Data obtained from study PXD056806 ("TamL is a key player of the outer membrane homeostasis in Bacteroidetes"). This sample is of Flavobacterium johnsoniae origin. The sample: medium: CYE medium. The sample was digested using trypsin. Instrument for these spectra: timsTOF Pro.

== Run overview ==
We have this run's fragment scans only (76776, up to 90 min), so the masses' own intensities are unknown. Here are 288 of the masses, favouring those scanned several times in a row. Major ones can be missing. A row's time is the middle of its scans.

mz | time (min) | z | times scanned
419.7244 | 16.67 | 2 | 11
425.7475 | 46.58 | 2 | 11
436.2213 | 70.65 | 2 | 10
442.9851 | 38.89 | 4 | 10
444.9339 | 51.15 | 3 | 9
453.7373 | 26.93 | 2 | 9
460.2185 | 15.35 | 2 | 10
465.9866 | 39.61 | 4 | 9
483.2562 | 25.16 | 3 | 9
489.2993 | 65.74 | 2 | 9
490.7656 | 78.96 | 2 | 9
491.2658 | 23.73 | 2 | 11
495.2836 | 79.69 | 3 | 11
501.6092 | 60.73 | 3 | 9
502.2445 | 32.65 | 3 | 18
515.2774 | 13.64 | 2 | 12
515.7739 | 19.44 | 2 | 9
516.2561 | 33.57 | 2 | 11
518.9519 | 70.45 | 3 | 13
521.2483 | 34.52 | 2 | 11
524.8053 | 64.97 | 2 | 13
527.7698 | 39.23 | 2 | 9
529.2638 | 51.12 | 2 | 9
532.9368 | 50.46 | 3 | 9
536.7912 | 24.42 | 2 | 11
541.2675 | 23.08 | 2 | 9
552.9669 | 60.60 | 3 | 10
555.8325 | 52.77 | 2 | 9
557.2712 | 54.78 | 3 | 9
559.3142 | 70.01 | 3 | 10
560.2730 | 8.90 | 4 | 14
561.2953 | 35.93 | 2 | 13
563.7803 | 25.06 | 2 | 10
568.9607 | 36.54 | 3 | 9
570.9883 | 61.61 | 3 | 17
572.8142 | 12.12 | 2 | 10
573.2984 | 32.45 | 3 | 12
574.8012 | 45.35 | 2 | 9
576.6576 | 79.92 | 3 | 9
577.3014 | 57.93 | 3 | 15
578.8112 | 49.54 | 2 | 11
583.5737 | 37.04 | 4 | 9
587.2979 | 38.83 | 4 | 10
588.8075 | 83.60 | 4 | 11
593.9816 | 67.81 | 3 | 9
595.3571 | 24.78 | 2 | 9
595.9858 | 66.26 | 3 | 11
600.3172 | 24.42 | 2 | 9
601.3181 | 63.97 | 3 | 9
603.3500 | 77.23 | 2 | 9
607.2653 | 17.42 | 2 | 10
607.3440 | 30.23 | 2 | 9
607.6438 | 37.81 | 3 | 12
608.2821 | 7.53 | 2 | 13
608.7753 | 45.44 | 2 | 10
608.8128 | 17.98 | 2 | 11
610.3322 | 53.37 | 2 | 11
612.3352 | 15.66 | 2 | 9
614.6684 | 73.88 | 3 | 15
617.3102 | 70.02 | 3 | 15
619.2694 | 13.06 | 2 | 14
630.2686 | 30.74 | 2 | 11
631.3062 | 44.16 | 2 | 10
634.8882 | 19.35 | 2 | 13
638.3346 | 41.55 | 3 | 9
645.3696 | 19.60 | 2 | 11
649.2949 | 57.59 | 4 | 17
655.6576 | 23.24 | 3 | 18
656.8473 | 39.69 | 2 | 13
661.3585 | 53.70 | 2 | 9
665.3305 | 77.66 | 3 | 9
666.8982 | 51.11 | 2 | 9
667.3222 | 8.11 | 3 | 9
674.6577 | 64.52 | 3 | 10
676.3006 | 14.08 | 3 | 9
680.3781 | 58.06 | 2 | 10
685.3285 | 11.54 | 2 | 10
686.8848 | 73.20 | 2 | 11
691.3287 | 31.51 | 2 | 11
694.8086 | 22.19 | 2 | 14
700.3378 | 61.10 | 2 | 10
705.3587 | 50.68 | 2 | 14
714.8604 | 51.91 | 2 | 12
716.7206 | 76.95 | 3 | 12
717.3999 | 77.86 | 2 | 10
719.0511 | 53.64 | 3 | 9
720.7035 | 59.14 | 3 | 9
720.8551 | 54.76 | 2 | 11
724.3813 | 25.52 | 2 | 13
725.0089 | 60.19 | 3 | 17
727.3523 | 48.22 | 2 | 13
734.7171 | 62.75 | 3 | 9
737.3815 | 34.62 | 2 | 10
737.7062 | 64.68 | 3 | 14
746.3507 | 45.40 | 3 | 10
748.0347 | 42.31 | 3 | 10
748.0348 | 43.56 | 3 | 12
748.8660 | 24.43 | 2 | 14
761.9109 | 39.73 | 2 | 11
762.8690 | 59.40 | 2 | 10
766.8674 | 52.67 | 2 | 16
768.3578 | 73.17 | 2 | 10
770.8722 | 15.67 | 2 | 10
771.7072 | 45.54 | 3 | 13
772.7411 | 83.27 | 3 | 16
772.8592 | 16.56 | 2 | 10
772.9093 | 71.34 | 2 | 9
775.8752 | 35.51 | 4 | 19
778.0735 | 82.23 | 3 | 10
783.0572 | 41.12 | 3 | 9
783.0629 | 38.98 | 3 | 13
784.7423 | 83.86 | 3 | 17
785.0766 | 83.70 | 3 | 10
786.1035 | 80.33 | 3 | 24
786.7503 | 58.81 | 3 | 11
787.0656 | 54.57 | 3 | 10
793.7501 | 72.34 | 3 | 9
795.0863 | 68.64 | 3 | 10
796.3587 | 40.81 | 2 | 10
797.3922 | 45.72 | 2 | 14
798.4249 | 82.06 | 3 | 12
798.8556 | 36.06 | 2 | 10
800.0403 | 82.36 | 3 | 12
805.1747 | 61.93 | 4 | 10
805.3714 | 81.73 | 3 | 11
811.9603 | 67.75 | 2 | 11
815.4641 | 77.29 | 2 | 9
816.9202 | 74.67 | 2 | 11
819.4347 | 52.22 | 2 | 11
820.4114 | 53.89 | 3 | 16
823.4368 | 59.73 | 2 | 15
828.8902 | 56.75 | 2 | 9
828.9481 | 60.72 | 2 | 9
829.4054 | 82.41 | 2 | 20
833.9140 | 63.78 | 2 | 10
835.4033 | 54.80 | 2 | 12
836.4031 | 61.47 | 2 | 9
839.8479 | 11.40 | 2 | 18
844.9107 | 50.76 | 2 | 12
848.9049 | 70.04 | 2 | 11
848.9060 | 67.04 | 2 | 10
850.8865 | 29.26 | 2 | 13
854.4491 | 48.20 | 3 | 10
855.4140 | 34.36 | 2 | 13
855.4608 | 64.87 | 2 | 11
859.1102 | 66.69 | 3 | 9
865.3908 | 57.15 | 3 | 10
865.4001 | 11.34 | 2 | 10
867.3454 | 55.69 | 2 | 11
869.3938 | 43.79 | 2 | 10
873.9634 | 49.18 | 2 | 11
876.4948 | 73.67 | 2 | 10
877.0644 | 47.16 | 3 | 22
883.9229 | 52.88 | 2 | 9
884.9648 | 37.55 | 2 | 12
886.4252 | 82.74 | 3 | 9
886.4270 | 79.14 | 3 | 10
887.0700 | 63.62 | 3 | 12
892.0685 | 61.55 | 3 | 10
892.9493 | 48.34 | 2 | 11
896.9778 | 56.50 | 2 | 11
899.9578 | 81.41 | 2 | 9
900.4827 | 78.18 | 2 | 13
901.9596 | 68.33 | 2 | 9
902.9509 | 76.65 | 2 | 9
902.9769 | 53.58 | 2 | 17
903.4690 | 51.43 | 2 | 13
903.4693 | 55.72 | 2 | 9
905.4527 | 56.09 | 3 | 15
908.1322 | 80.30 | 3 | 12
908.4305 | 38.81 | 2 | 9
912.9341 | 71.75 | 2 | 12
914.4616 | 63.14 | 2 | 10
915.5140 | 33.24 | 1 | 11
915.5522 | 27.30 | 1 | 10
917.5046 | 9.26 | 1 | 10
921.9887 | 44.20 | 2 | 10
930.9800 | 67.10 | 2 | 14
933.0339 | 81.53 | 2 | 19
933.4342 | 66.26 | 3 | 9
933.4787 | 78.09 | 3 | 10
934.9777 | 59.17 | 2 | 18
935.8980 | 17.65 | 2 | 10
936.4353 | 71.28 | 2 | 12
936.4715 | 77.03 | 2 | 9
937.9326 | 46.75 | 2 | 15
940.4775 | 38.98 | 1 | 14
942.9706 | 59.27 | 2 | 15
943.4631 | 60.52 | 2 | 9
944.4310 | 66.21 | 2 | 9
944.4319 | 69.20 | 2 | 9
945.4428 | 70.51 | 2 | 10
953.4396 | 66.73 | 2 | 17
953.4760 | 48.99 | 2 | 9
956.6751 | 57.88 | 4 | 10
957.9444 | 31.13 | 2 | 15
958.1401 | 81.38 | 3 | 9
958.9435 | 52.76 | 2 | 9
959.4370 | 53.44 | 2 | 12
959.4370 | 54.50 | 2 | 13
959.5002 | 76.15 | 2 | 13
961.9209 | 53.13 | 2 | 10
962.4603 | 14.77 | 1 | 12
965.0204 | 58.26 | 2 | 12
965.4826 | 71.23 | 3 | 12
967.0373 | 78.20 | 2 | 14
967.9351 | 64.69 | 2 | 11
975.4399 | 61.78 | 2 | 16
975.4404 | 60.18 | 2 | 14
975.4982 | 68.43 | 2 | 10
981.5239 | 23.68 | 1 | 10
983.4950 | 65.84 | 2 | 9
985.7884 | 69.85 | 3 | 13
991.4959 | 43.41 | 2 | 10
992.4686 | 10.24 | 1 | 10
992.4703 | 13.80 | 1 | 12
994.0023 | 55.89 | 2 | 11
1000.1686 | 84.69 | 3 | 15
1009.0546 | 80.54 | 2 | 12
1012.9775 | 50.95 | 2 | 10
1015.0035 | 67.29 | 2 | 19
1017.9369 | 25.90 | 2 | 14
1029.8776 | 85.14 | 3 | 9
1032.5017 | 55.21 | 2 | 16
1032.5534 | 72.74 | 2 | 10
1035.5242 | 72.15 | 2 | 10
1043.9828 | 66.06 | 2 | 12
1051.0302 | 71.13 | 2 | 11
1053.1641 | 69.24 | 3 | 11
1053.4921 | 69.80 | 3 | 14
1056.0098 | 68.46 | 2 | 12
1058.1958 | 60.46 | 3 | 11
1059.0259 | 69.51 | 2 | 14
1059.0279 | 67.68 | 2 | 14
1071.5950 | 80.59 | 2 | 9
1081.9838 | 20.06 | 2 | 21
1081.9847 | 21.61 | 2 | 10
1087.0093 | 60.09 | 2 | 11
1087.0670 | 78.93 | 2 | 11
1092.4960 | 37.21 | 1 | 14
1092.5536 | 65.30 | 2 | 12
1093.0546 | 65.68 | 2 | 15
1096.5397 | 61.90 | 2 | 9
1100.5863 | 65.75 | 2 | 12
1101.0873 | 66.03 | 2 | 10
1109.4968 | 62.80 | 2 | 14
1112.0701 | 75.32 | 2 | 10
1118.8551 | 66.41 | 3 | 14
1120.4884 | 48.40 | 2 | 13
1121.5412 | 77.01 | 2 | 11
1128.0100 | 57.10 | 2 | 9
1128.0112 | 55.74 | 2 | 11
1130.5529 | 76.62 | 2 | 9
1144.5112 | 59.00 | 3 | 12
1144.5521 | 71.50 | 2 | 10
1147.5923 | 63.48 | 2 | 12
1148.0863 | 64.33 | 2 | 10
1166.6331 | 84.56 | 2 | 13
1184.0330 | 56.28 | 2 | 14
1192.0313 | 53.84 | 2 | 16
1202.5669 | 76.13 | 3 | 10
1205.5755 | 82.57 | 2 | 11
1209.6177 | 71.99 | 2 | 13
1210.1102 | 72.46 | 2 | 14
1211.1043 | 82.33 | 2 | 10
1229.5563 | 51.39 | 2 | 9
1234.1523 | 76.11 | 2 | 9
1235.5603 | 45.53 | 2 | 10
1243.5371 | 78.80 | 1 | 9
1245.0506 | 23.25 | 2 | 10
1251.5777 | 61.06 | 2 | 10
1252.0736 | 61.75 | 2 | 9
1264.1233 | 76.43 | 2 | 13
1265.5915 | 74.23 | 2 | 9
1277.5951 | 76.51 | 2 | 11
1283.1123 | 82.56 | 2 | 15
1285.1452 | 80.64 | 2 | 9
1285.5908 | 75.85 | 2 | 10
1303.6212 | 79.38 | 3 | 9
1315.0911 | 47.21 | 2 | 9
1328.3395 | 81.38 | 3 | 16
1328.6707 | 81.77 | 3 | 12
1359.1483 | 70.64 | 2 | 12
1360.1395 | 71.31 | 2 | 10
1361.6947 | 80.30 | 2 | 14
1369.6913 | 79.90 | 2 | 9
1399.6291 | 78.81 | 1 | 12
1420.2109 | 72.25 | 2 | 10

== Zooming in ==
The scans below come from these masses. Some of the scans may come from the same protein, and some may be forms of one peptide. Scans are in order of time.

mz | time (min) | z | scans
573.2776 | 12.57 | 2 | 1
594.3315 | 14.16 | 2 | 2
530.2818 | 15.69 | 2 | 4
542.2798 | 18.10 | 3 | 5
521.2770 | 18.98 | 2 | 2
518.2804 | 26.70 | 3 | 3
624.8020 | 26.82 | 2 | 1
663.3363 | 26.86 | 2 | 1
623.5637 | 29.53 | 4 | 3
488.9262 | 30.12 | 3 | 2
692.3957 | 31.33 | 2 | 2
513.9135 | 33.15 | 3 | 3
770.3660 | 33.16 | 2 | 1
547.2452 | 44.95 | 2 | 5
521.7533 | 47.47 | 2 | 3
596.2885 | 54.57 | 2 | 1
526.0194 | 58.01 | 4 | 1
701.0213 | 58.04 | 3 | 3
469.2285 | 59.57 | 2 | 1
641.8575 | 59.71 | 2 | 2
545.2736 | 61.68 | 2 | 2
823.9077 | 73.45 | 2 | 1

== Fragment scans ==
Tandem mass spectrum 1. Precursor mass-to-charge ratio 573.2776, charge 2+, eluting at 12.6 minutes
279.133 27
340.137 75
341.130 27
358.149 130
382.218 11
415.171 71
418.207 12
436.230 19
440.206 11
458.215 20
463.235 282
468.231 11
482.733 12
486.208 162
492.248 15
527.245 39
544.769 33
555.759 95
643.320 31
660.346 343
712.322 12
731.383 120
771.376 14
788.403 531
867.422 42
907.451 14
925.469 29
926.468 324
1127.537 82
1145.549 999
Best match: GYHGAPQRPY
Est. probability: 99%
From: Uncharacterized protein (SAMN05444388_11023, A0A1M5SJM9)
Peak assignments: 279.13 = y2, 660.35 = y5, 731.38 = y6, 788.40 = y7, 925.47 = y8, 463.24 = y8²⁺, 544.77 = y9²⁺, 358.15 = b3, 415.17 = b4, 486.21 = b5, 867.42 = b8, 418.21 = y3-NH3, 643.32 = y5-NH3, 771.38 = y7-NH3, 340.14 = b3-H2O, 458.22 = a5, 1145.55 = prec, 382.22 = internal-PQR

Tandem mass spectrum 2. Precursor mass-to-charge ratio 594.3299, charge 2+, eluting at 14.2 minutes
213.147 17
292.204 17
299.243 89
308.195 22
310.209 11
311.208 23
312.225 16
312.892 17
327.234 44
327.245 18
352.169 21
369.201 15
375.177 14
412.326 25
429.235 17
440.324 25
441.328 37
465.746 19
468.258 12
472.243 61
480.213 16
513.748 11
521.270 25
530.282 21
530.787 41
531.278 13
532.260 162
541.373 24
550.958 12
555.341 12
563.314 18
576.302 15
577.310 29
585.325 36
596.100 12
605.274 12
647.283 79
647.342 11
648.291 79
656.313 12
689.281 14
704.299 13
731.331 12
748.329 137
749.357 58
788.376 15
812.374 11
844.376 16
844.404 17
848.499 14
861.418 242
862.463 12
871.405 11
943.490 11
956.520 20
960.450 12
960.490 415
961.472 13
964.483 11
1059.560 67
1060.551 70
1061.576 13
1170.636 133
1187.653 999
Best match: KVVLTDYHGR
Est. probability: 99%
From: Uncharacterized protein (SAMN05444388_11023, A0A1M5SJM9)
Peak assignments: 369.20 = y3, 532.26 = y4, 647.28 = y5, 748.33 = y6, 861.42 = y7, 960.49 = y8, 1059.56 = y9, 530.28 = y9²⁺, 327.23 = b3, 440.32 = b4, 541.37 = b5, 956.52 = b8, 352.17 = y3-NH3, 844.40 = y7-NH3, 472.24 = y8-NH3²⁺, 521.27 = y9-H2O²⁺, 310.21 = b3-NH3, 299.24 = a3, 412.33 = a4, 585.33 = prec-H2O²⁺, 1187.65 = prec, 312.23 = internal-VVL, 429.24 = internal-VLTD

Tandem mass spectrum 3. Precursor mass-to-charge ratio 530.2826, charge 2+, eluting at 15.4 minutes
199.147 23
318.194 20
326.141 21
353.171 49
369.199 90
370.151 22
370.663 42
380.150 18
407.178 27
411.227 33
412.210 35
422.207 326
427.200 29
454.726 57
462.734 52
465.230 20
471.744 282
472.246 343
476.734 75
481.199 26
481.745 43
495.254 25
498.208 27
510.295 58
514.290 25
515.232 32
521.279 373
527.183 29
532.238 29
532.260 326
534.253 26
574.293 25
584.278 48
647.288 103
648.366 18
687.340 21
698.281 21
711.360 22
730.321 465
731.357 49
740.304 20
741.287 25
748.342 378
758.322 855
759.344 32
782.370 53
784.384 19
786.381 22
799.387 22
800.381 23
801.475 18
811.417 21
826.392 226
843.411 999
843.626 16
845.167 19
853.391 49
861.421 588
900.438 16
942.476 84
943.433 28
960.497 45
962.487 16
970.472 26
Against scan 2, this peptide measures about 128.09 Da lighter. Shared peaks include scan 2's y3, y4, y5, y6, y7 and y8.
Best match: VVLTDYHGR
Est. probability: 99%
From: Uncharacterized protein (SAMN05444388_11023, A0A1M5SJM9)
Peak assignments: 369.20 = y3, 532.26 = y4, 647.29 = y5, 748.34 = y6, 861.42 = y7, 960.50 = y8, 199.15 = b2, 515.23 = y4-NH3, 730.32 = y6-H2O, 843.41 = y7-H2O, 422.21 = y7-H2O²⁺, 942.48 = y8-H2O, 471.74 = y8-H2O²⁺, 510.30 = b5-H2O, 521.28 = prec-H2O²⁺

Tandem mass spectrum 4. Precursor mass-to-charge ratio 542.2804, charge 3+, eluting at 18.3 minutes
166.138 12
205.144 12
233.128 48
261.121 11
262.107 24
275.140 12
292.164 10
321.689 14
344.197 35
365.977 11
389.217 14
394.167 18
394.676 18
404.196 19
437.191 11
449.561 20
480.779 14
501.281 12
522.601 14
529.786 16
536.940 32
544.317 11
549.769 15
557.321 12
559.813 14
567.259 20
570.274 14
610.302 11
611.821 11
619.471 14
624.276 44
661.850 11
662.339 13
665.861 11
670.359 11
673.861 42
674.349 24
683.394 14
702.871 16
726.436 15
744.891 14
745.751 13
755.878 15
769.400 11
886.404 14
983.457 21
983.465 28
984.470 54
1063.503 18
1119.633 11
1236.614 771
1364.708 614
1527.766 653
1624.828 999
Best match: PYKPRPVYGYNDR
Est. probability: 99%
From: Uncharacterized protein (SAMN05444388_11023, A0A1M5SJM9)
Peak assignments: 404.20 = y3, 567.26 = y4, 624.28 = y5, 394.17 = y6²⁺, 886.40 = y7, 983.46 = y8, 570.27 = y9²⁺, 1236.61 = y10, 1364.71 = y11, 1527.77 = y12, 261.12 = b2, 389.22 = b3, 321.69 = b5²⁺, 501.28 = b8²⁺, 529.79 = b9²⁺, 610.30 = y10-NH3²⁺, 673.86 = y11-H2O²⁺, 674.35 = y11-NH3²⁺, 755.88 = y12-NH3²⁺, 233.13 = a2, 1624.83 = prec, 292.16 = internal-YK

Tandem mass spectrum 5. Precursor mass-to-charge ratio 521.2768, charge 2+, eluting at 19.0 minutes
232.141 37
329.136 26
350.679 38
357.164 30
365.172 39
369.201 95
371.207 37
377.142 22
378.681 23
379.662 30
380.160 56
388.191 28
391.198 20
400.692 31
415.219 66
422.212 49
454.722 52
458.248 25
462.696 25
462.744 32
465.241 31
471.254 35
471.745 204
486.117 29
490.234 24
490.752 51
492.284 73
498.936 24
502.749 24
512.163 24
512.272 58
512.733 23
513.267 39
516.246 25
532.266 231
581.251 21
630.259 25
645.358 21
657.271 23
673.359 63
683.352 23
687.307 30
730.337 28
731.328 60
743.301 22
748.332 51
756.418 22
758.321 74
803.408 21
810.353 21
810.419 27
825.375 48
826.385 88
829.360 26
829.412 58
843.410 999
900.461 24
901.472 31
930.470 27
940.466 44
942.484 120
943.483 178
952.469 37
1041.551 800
Relative to scan 3, the neutral mass is about 18.01 Da lighter. Shared peaks include scan 3's y3 and y4. Moved by the same mass: scan 3's y6 to 730.34, y7 to 843.41, y8 to 942.48.
Best match: VVLT[-18.0106]DYHGR
Est. probability: 65%
Next best: VVLTD[-18.0106]YHGR (confidence 15%)
From: Uncharacterized protein (SAMN05444388_11023, A0A1M5SJM9), if the peptide is right
Peak assignments for the first candidate: 232.14 = y2, 369.20 = y3, 532.27 = y4, 730.34 = y6, 843.41 = y7, 422.21 = y7²⁺, 942.48 = y8, 471.75 = y8²⁺, 673.36 = b6, 810.42 = b7, 826.39 = y7-NH3, 462.74 = y8-H2O²⁺, 492.28 = b5-H2O, 512.27 = prec-H2O²⁺, 1041.55 = prec

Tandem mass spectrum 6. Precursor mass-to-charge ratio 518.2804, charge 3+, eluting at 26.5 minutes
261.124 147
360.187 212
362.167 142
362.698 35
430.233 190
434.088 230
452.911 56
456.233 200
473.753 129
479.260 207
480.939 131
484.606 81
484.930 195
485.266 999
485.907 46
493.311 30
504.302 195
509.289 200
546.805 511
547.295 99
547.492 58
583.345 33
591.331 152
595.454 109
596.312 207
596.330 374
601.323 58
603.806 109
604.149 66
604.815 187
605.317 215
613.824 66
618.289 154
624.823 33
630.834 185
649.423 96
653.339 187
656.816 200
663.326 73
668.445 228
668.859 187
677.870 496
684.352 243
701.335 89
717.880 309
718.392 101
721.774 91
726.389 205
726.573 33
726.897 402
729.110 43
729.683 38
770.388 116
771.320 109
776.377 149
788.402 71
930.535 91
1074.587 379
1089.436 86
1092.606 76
Best match: TPYVYFDRHKVK
Est. probability: 90%
From: Uncharacterized protein (SAMN05444388_11023, A0A1M5SJM9)
Peak assignments: 1092.61 = y8, 546.81 = y8²⁺, 596.33 = y9²⁺, 677.87 = y10²⁺, 726.39 = y11²⁺, 362.17 = b3, 1074.59 = y8-H2O, 668.86 = y10-H2O²⁺, 717.88 = y11-NH3²⁺

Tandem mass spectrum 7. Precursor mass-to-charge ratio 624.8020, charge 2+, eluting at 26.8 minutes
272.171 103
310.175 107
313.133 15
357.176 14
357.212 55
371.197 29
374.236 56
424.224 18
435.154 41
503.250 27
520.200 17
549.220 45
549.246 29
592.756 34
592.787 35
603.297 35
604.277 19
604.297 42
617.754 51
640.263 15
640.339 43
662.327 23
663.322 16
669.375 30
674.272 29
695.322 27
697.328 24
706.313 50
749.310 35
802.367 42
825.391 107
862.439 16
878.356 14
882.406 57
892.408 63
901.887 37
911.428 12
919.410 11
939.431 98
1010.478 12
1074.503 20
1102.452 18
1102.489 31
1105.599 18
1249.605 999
Best match: RNYDLYGGYK
Est. probability: 99%
From: Uncharacterized protein (SAMN05444388_11023, A0A1M5SJM9)
Peak assignments: 310.18 = y2, 424.22 = y4, 549.25 = b4, 662.33 = b5, 825.39 = b6, 882.41 = b7, 939.43 = b8, 1102.49 = b9, 1074.50 = y9-H2O

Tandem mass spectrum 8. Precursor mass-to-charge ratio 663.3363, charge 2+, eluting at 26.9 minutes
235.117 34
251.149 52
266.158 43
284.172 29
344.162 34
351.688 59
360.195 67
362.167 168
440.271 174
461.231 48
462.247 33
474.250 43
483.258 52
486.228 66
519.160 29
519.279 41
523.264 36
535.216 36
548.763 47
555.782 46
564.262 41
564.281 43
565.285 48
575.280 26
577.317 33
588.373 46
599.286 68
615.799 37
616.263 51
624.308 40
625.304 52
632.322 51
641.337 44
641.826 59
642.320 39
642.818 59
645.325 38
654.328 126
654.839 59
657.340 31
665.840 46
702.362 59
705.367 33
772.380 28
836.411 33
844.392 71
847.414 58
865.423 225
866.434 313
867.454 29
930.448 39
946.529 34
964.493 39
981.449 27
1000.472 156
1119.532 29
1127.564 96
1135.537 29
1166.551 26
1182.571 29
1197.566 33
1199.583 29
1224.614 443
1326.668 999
Best match: TPYVYFDRHK
Est. probability: 99%
From: Uncharacterized protein (SAMN05444388_11023, A0A1M5SJM9)
Peak assignments: 284.17 = y2, 440.27 = y3, 702.36 = y5, 351.69 = y5²⁺, 865.42 = y6, 964.49 = y7, 1127.56 = y8, 564.28 = y8²⁺, 1224.61 = y9, 362.17 = b3, 461.23 = b4, 624.31 = b5, 266.16 = y2-H2O, 847.41 = y6-H2O, 474.25 = y7-NH3²⁺, 555.78 = y8-NH3²⁺, 344.16 = b3-H2O, 654.33 = prec-H2O²⁺

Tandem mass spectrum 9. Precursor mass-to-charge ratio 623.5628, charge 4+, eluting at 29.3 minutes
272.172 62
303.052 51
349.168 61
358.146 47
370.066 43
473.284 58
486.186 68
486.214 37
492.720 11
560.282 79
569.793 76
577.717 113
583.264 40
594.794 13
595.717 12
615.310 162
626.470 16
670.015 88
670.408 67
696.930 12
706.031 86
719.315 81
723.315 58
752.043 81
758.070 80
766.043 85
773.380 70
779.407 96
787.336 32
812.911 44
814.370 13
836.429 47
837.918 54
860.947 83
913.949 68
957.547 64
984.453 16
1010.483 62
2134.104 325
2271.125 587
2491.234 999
Relative to scan 1, this peptide measures about 1345.68 Da heavier. Recurring here: scan 1's b3 and b5. Shifted by that mass: scan 1's y7 to 2134.10 (y18 here), y8 to 2271.13 (y19 here).
Best match: GYHGAPQRPYKPRPVYGYNDR
Est. probability: 90%
From: Uncharacterized protein (SAMN05444388_11023, A0A1M5SJM9)
Peak assignments: 787.34 = y6, 812.91 = y13²⁺, 2134.10 = y18, 2271.13 = y19, 358.15 = b3, 486.21 = b5, 583.26 = b6, 2491.23 = prec

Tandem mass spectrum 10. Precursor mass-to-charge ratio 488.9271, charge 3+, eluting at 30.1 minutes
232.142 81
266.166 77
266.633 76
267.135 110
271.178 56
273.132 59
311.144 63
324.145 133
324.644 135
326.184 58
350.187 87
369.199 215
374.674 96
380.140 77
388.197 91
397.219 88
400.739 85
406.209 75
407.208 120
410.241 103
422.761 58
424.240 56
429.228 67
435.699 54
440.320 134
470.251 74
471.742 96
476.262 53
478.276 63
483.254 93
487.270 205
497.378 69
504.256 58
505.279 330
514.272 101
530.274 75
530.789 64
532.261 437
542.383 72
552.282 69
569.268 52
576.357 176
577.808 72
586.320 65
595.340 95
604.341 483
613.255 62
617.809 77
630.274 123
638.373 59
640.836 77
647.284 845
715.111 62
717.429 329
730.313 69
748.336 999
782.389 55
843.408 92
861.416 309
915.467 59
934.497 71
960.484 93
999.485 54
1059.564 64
Against scan 2, this peptide measures about 277.11 Da heavier. The peaks in common include that scan's y3, y4, y5, y6, y7, y8, y9 and y9²⁺. Moved by the same mass: that scan's b3 to 604.34 (b6 here), b4 to 717.43 (b7 here).
Best match: GGYKVVLTDYHGR
Est. probability: 99%
From: Uncharacterized protein (SAMN05444388_11023, A0A1M5SJM9)
Peak assignments: 232.14 = y2, 369.20 = y3, 532.26 = y4, 266.63 = y4²⁺, 647.28 = y5, 324.15 = y5²⁺, 748.34 = y6, 374.67 = y6²⁺, 861.42 = y7, 960.48 = y8, 1059.56 = y9, 530.27 = y9²⁺, 406.21 = b4, 505.28 = b5, 604.34 = b6, 717.43 = b7, 630.27 = y5-NH3, 730.31 = y6-H2O, 843.41 = y7-H2O, 471.74 = y8-H2O²⁺, 388.20 = b4-H2O, 487.27 = b5-H2O, 400.74 = b8-H2O²⁺, 483.25 = prec-NH3³⁺, 440.32 = internal-KVVL

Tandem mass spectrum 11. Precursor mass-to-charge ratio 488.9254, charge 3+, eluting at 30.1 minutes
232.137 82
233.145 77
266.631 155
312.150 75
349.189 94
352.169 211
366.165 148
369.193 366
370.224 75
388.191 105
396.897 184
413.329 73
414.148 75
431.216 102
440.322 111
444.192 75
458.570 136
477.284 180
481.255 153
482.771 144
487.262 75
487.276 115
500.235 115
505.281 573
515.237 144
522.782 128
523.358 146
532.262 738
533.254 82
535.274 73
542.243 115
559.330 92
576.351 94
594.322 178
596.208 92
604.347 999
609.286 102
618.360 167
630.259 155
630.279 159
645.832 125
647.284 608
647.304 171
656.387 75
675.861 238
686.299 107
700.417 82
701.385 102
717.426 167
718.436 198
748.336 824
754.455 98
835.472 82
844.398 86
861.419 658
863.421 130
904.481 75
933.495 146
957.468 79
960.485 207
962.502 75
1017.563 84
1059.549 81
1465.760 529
Same precursor as scan 10 and at about the same time. Shared peaks include scan 10's y3, y4, y4²⁺, y5, y6, y7, y8 and y9.
Best match: GGYKVVLTDYHGR
Est. probability: 99%
From: Uncharacterized protein (SAMN05444388_11023, A0A1M5SJM9)
Peak assignments: 232.14 = y2, 369.19 = y3, 532.26 = y4, 266.63 = y4²⁺, 647.28 = y5, 748.34 = y6, 861.42 = y7, 431.22 = y7²⁺, 960.49 = y8, 1059.55 = y9, 594.32 = y10²⁺, 675.86 = y11²⁺, 505.28 = b5, 604.35 = b6, 717.43 = b7, 933.50 = b9, 645.83 = b12²⁺, 352.17 = y3-NH3, 515.24 = y4-NH3, 630.26 = y5-NH3, 366.17 = y6-NH3²⁺, 844.40 = y7-NH3, 388.19 = b4-H2O, 487.26 = b5-H2O, 576.35 = a6, 440.32 = internal-KVVL

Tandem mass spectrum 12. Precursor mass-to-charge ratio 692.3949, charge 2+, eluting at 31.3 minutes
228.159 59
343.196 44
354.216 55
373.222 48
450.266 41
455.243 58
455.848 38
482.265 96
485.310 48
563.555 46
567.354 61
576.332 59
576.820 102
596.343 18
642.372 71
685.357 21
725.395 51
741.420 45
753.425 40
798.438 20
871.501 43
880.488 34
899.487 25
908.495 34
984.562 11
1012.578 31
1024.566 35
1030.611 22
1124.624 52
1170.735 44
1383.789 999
Best match: TLQGEKIEIQPK
Est. probability: 90%
From: Uncharacterized protein (SAMN05444388_102454, A0A1M5JB53)
Peak assignments: 485.31 = y4, 984.56 = y8, 343.20 = b3, 899.49 = b8, 1012.58 = b9, 354.22 = y3-H2O, 596.34 = y5-H2O, 1024.57 = y9-NH3, 576.33 = y10-H2O²⁺, 576.82 = y10-NH3²⁺, 753.43 = b7-NH3, 1383.79 = prec

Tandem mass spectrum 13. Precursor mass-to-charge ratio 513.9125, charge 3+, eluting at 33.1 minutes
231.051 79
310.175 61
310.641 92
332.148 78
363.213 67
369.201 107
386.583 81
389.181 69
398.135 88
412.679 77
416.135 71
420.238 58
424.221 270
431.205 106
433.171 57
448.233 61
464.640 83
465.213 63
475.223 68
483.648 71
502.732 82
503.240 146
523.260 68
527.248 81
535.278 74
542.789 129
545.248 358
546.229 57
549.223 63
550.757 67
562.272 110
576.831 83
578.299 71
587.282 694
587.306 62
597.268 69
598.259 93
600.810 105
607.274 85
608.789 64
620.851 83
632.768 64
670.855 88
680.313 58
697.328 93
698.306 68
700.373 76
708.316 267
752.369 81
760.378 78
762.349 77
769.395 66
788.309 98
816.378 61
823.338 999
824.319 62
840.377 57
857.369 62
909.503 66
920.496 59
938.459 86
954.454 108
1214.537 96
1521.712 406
Against scan 7, this peptide measures about 291.13 Da heavier. The peaks in common include that scan's y2 and y4. Moved by the same mass: that scan's b4 to 840.38 (b6 here).
Best match: QYRNYDLYGGYK
Est. probability: 99%
From: Uncharacterized protein (SAMN05444388_11023, A0A1M5SJM9)
Peak assignments: 310.18 = y2, 424.22 = y4, 587.28 = y5, 700.37 = y6, 448.23 = b3, 562.27 = b4, 840.38 = b6, 697.33 = y11-H2O²⁺, 431.21 = b3-NH3, 545.25 = b4-NH3, 708.32 = b5-NH3, 823.34 = b6-NH3, 607.27 = b10-NH3²⁺, 420.24 = a3

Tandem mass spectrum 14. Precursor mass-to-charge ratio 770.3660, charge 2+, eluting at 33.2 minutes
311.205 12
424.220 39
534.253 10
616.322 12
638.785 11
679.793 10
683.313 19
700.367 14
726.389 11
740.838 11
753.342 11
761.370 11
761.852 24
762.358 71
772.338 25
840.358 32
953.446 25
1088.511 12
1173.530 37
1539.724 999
Same neutral mass as scan 13, in a different charge state and at about the same time. Recurring here: scan 13's b6, y4 and y6.
Best match: QYRNYDLYGGYK
Est. probability: 90%
From: Uncharacterized protein (SAMN05444388_11023, A0A1M5SJM9)
Peak assignments: 424.22 = y4, 700.37 = y6, 840.36 = b6, 953.45 = b7, 1173.53 = b9, 761.85 = prec-NH3²⁺, 1539.72 = prec

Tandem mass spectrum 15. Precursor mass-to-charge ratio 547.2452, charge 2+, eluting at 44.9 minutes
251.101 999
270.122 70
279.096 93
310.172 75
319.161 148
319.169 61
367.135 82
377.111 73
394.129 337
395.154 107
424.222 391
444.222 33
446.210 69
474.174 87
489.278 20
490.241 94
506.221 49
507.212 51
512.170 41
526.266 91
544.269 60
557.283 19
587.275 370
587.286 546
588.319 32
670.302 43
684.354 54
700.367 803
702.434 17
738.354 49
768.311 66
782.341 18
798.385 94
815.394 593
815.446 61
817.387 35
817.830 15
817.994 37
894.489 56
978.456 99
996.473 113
Compared with scan 7, the neutral mass is about 155.11 Da lighter. The peaks in common include that scan's y2 and y4. Shifted by that mass: that scan's b4 to 394.13 (b3 here), b5 to 507.21 (b4 here).
Best match: N[+0.9840]YDLYGGYK
Est. probability: 99%
From: Uncharacterized protein (SAMN05444388_11023, A0A1M5SJM9)
Peak assignments: 310.17 = y2, 424.22 = y4, 587.29 = y5, 700.37 = y6, 815.39 = y7, 978.46 = y8, 279.10 = b2, 394.13 = b3, 507.21 = b4, 251.10 = a2

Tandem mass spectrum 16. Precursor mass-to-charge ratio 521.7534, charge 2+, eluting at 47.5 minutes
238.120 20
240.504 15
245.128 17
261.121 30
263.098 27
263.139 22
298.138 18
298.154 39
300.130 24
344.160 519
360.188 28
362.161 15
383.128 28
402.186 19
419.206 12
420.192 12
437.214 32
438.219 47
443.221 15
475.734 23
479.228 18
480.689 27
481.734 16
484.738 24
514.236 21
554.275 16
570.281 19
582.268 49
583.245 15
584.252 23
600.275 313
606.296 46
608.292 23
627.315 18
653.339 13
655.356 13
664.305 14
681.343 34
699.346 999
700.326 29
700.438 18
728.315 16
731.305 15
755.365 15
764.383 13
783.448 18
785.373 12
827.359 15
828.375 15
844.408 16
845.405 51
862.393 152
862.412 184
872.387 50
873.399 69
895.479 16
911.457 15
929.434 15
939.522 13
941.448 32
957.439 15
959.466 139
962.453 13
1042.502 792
Best match: T[-18.0106]PYVYFDR
Est. probability: 90%
From: Uncharacterized protein (SAMN05444388_11023, A0A1M5SJM9)
Peak assignments: 437.21 = y3, 600.28 = y4, 699.35 = y5, 862.41 = y6, 959.47 = y7, 344.16 = b3, 443.22 = b4, 606.30 = b5, 419.21 = y3-H2O, 420.19 = y3-NH3, 582.27 = y4-H2O, 583.25 = y4-NH3, 681.34 = y5-H2O, 844.41 = y6-H2O, 941.45 = y7-H2O, 1042.50 = prec, 261.12 = internal-PY, 263.14 = internal-YV

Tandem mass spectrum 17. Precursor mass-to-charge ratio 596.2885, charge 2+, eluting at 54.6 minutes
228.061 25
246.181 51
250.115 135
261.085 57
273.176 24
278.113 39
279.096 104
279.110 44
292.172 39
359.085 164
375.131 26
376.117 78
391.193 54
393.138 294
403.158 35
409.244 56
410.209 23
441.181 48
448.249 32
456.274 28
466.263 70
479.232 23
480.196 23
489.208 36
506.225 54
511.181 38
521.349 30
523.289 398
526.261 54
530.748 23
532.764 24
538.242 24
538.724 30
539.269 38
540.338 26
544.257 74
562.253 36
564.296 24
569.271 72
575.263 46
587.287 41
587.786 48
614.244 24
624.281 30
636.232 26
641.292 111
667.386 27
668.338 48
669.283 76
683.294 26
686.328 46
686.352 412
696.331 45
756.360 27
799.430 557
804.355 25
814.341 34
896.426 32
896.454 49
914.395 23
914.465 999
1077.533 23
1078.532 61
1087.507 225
Best match: NYDLYGGYKV
Est. probability: 99%
From: Uncharacterized protein (SAMN05444388_11023, A0A1M5SJM9)
Peak assignments: 246.18 = y2, 409.24 = y3, 466.26 = y4, 523.29 = y5, 686.35 = y6, 799.43 = y7, 914.47 = y8, 1077.53 = y9, 539.27 = y9²⁺, 278.11 = b2, 393.14 = b3, 506.23 = b4, 669.28 = b5, 896.45 = y8-H2O, 530.75 = y9-NH3²⁺, 261.09 = b2-NH3, 375.13 = b3-H2O, 376.12 = b3-NH3, 489.21 = b4-NH3, 250.12 = a2, 641.29 = a5, 587.29 = prec-H2O²⁺, 587.79 = prec-NH3²⁺, 279.10 = internal-YD

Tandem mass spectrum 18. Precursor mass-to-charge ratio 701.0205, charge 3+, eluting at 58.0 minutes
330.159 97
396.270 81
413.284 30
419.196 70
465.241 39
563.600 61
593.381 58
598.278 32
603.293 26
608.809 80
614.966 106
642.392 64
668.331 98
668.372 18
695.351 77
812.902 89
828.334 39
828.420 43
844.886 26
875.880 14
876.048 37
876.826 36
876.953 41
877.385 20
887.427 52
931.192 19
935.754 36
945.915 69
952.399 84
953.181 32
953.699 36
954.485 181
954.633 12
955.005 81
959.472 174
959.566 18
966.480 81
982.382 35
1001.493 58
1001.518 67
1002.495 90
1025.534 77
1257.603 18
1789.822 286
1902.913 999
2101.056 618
Best match: VVLTDYHGRTPYVYFDR
Est. probability: 90%
From: Uncharacterized protein (SAMN05444388_11023, A0A1M5SJM9)
Peak assignments: 959.47 = y7, 608.81 = y9²⁺, 844.89 = y13²⁺, 1789.82 = y14, 1902.91 = y15, 1001.49 = y16²⁺, 828.42 = b7, 419.20 = y3-H2O, 695.35 = prec-NH3³⁺, 2101.06 = prec

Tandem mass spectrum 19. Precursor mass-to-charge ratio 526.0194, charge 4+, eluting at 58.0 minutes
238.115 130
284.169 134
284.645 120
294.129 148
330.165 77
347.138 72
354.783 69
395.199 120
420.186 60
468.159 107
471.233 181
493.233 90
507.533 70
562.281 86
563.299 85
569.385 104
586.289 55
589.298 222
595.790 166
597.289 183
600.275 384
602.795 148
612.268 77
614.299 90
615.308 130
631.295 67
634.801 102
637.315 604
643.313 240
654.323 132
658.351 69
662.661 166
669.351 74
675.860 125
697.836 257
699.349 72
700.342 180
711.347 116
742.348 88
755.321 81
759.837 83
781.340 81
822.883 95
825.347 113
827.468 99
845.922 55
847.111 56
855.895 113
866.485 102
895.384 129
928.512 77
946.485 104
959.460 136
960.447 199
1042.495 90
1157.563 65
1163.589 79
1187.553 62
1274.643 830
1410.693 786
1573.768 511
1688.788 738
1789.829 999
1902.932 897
Same neutral mass as scan 18, at another charge and at about the same time. Recurring here: that scan's y7, y14 and y15.
Best match: VVLTDYHGRTPYVYFDR
Est. probability: 99%
From: Uncharacterized protein (SAMN05444388_11023, A0A1M5SJM9)
Peak assignments: 600.28 = y4, 699.35 = y5, 959.46 = y7, 637.32 = y10²⁺, 1410.69 = y11, 1573.77 = y12, 1688.79 = y13, 1789.83 = y14, 597.29 = y14³⁺, 1902.93 = y15, 420.19 = y3-NH3, 471.23 = y7-H2O²⁺, 1042.50 = y8-H2O, 563.30 = b10-NH3²⁺, 330.17 = internal-LTD, 493.23 = internal-LTDY

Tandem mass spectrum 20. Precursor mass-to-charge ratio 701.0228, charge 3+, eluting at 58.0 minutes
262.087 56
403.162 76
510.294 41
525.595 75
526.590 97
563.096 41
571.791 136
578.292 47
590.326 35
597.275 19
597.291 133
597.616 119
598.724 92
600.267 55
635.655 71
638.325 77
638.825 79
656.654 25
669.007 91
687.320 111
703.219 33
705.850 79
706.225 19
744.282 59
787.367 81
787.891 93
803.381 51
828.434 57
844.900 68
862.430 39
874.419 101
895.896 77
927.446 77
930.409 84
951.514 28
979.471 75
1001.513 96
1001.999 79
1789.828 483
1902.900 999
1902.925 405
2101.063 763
Same neutral mass as scan 19, at another charge and at about the same time. Shared peaks include scan 19's y4, y14 and y15.
Best match: VVLTDYHGRTPYVYFDR
Est. probability: 99%
From: Uncharacterized protein (SAMN05444388_11023, A0A1M5SJM9)
Peak assignments: 600.27 = y4, 705.85 = y11²⁺, 787.37 = y12²⁺, 844.90 = y13²⁺, 1789.83 = y14, 1902.93 = y15, 1001.51 = y16²⁺, 828.43 = b7, 571.79 = b10²⁺, 510.29 = b5-H2O, 2101.06 = prec

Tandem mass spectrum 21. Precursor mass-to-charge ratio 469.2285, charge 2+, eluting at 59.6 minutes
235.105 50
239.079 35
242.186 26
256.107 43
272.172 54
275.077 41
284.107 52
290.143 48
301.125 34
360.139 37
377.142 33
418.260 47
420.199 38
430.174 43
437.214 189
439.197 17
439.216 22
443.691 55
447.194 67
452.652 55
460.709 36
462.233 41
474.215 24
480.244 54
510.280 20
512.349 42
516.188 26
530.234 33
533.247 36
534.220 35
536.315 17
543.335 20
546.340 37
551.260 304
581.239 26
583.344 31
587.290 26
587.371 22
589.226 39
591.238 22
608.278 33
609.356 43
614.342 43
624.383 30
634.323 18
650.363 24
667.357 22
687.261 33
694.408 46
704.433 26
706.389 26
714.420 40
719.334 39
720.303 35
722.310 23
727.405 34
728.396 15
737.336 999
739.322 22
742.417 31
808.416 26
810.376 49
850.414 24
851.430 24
Best match: SLWNFDR
Est. probability: 99%
From: FAD:protein FMN transferase (SAMN05444388_1258, A0A1M5W805)
Peak assignments: 290.14 = y2, 437.21 = y3, 551.26 = y4, 737.34 = y5, 850.41 = y6, 533.25 = y4-H2O, 719.33 = y5-H2O, 720.30 = y5-NH3, 460.71 = prec-NH3²⁺, 377.14 = internal-NFD

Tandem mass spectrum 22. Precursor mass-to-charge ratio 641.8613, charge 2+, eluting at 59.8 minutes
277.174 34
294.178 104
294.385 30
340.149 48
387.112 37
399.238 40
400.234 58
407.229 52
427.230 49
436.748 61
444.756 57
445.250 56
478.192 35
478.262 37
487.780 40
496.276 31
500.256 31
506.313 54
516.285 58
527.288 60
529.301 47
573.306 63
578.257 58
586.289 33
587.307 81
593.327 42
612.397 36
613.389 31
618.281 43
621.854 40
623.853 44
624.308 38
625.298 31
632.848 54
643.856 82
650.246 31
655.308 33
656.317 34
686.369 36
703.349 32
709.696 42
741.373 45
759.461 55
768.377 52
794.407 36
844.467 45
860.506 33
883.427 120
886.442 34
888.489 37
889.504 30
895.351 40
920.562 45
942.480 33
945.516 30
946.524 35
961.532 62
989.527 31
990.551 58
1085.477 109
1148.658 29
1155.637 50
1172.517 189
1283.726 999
Best match: RIEQLFTTFK
Est. probability: 90%
From: FAD:protein FMN transferase (SAMN05444388_1258, A0A1M5W805)
Peak assignments: 294.18 = y2, 496.28 = y4, 399.24 = b3, 527.29 = b4, 888.49 = b7, 444.76 = b7²⁺, 989.53 = b8, 478.26 = y4-H2O, 632.85 = prec-H2O²⁺

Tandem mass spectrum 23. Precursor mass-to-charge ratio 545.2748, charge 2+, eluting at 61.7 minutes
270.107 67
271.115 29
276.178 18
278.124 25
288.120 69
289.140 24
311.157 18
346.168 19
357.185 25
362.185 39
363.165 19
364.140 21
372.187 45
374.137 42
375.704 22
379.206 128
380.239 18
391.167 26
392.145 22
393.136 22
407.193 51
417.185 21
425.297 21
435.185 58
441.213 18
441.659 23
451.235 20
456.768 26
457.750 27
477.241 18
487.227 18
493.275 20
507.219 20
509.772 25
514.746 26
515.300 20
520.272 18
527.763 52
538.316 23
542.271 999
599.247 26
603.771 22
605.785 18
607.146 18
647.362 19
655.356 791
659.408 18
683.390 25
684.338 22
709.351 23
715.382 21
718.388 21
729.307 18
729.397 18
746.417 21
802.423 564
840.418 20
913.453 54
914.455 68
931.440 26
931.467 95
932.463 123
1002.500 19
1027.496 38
Best match: ASQ[+0.9840]FIYFGR
Est. probability: 99%
From: Uncharacterized protein (SAMN05444388_11023, A0A1M5SJM9)
Peak assignments: 379.21 = y3, 542.27 = y4, 655.36 = y5, 802.42 = y6, 931.47 = y7, 288.12 = b3, 435.19 = b4, 362.19 = y3-NH3, 270.11 = b3-H2O, 407.19 = a4

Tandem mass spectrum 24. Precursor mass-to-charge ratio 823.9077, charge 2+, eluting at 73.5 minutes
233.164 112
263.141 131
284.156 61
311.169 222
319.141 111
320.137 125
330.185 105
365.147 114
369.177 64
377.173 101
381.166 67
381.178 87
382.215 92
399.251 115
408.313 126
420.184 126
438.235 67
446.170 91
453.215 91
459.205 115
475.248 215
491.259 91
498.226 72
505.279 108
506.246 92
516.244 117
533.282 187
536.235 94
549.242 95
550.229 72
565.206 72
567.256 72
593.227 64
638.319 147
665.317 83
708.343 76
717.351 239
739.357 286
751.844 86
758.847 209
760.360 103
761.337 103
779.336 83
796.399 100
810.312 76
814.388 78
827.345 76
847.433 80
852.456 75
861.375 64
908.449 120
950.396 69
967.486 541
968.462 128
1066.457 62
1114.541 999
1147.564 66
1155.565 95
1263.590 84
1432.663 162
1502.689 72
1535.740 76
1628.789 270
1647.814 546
Best match: ITNGFFDITYGGVDK
Est. probability: 99%
From: FAD:protein FMN transferase (SAMN05444388_1258, A0A1M5W805)
Peak assignments: 475.25 = y5, 638.32 = y6, 739.36 = y7, 852.46 = y8, 967.49 = y9, 1114.54 = y10, 1432.66 = y13, 533.28 = b5, 908.45 = b8, 758.85 = y14-NH3²⁺, 311.17 = b3-H2O, 369.18 = b4-NH3, 516.24 = b5-NH3, 505.28 = a5, 319.14 = internal-NGF

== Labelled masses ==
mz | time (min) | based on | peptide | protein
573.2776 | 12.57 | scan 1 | GYHGAPQRPY | Uncharacterized protein (A0A1M5SJM9)
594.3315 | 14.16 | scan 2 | KVVLTDYHGR | Uncharacterized protein (A0A1M5SJM9)
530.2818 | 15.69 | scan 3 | VVLTDYHGR | Uncharacterized protein (A0A1M5SJM9)
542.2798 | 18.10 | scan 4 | PYKPRPVYGYNDR | Uncharacterized protein (A0A1M5SJM9)
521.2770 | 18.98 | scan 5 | VVLT[-18.0106]DYHGR (uncertain) | Uncharacterized protein (A0A1M5SJM9), if the peptide is right
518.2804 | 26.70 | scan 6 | TPYVYFDRHKVK | Uncharacterized protein (A0A1M5SJM9)
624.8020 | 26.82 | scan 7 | RNYDLYGGYK | Uncharacterized protein (A0A1M5SJM9)
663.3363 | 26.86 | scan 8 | TPYVYFDRHK | Uncharacterized protein (A0A1M5SJM9)
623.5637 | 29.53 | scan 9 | GYHGAPQRPYKPRPVYGYNDR | Uncharacterized protein (A0A1M5SJM9)
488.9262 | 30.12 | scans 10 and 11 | GGYKVVLTDYHGR | Uncharacterized protein (A0A1M5SJM9)
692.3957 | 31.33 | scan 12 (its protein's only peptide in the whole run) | TLQGEKIEIQPK | Uncharacterized protein (A0A1M5JB53) (rests on one peptide)
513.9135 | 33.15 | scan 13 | QYRNYDLYGGYK | Uncharacterized protein (A0A1M5SJM9)
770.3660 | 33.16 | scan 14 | QYRNYDLYGGYK | Uncharacterized protein (A0A1M5SJM9)
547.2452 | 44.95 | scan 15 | N[+0.9840]YDLYGGYK | Uncharacterized protein (A0A1M5SJM9)
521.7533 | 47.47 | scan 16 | T[-18.0106]PYVYFDR | Uncharacterized protein (A0A1M5SJM9)
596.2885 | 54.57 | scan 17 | NYDLYGGYKV | Uncharacterized protein (A0A1M5SJM9)
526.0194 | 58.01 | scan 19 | VVLTDYHGRTPYVYFDR | Uncharacterized protein (A0A1M5SJM9)
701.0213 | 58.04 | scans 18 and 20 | VVLTDYHGRTPYVYFDR | Uncharacterized protein (A0A1M5SJM9)
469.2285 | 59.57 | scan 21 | SLWNFDR | FAD:protein FMN transferase (A0A1M5W805)
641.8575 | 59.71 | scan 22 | RIEQLFTTFK | FAD:protein FMN transferase (A0A1M5W805)
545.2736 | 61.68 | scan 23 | ASQ[+0.9840]FIYFGR | Uncharacterized protein (A0A1M5SJM9)
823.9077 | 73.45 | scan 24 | ITNGFFDITYGGVDK | FAD:protein FMN transferase (A0A1M5W805)

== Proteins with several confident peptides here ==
- Scans 1, 2, 3, 4, 6, 7, 8, 9, 10, 11, 13, 14, 15, 16, 17, 18, 19, 20 and 23: 15 peptides of Uncharacterized protein (SAMN05444388_11023, A0A1M5SJM9). These scans cover residues 59-67, 79-111 and 115-135 of its 170 residues. Scan 5 may belong here too.
- Scans 21, 22 and 24: 3 peptides of FAD:protein FMN transferase (SAMN05444388_1258, A0A1M5W805). These scans cover residues 42-51 and 87-108 of its 309 residues.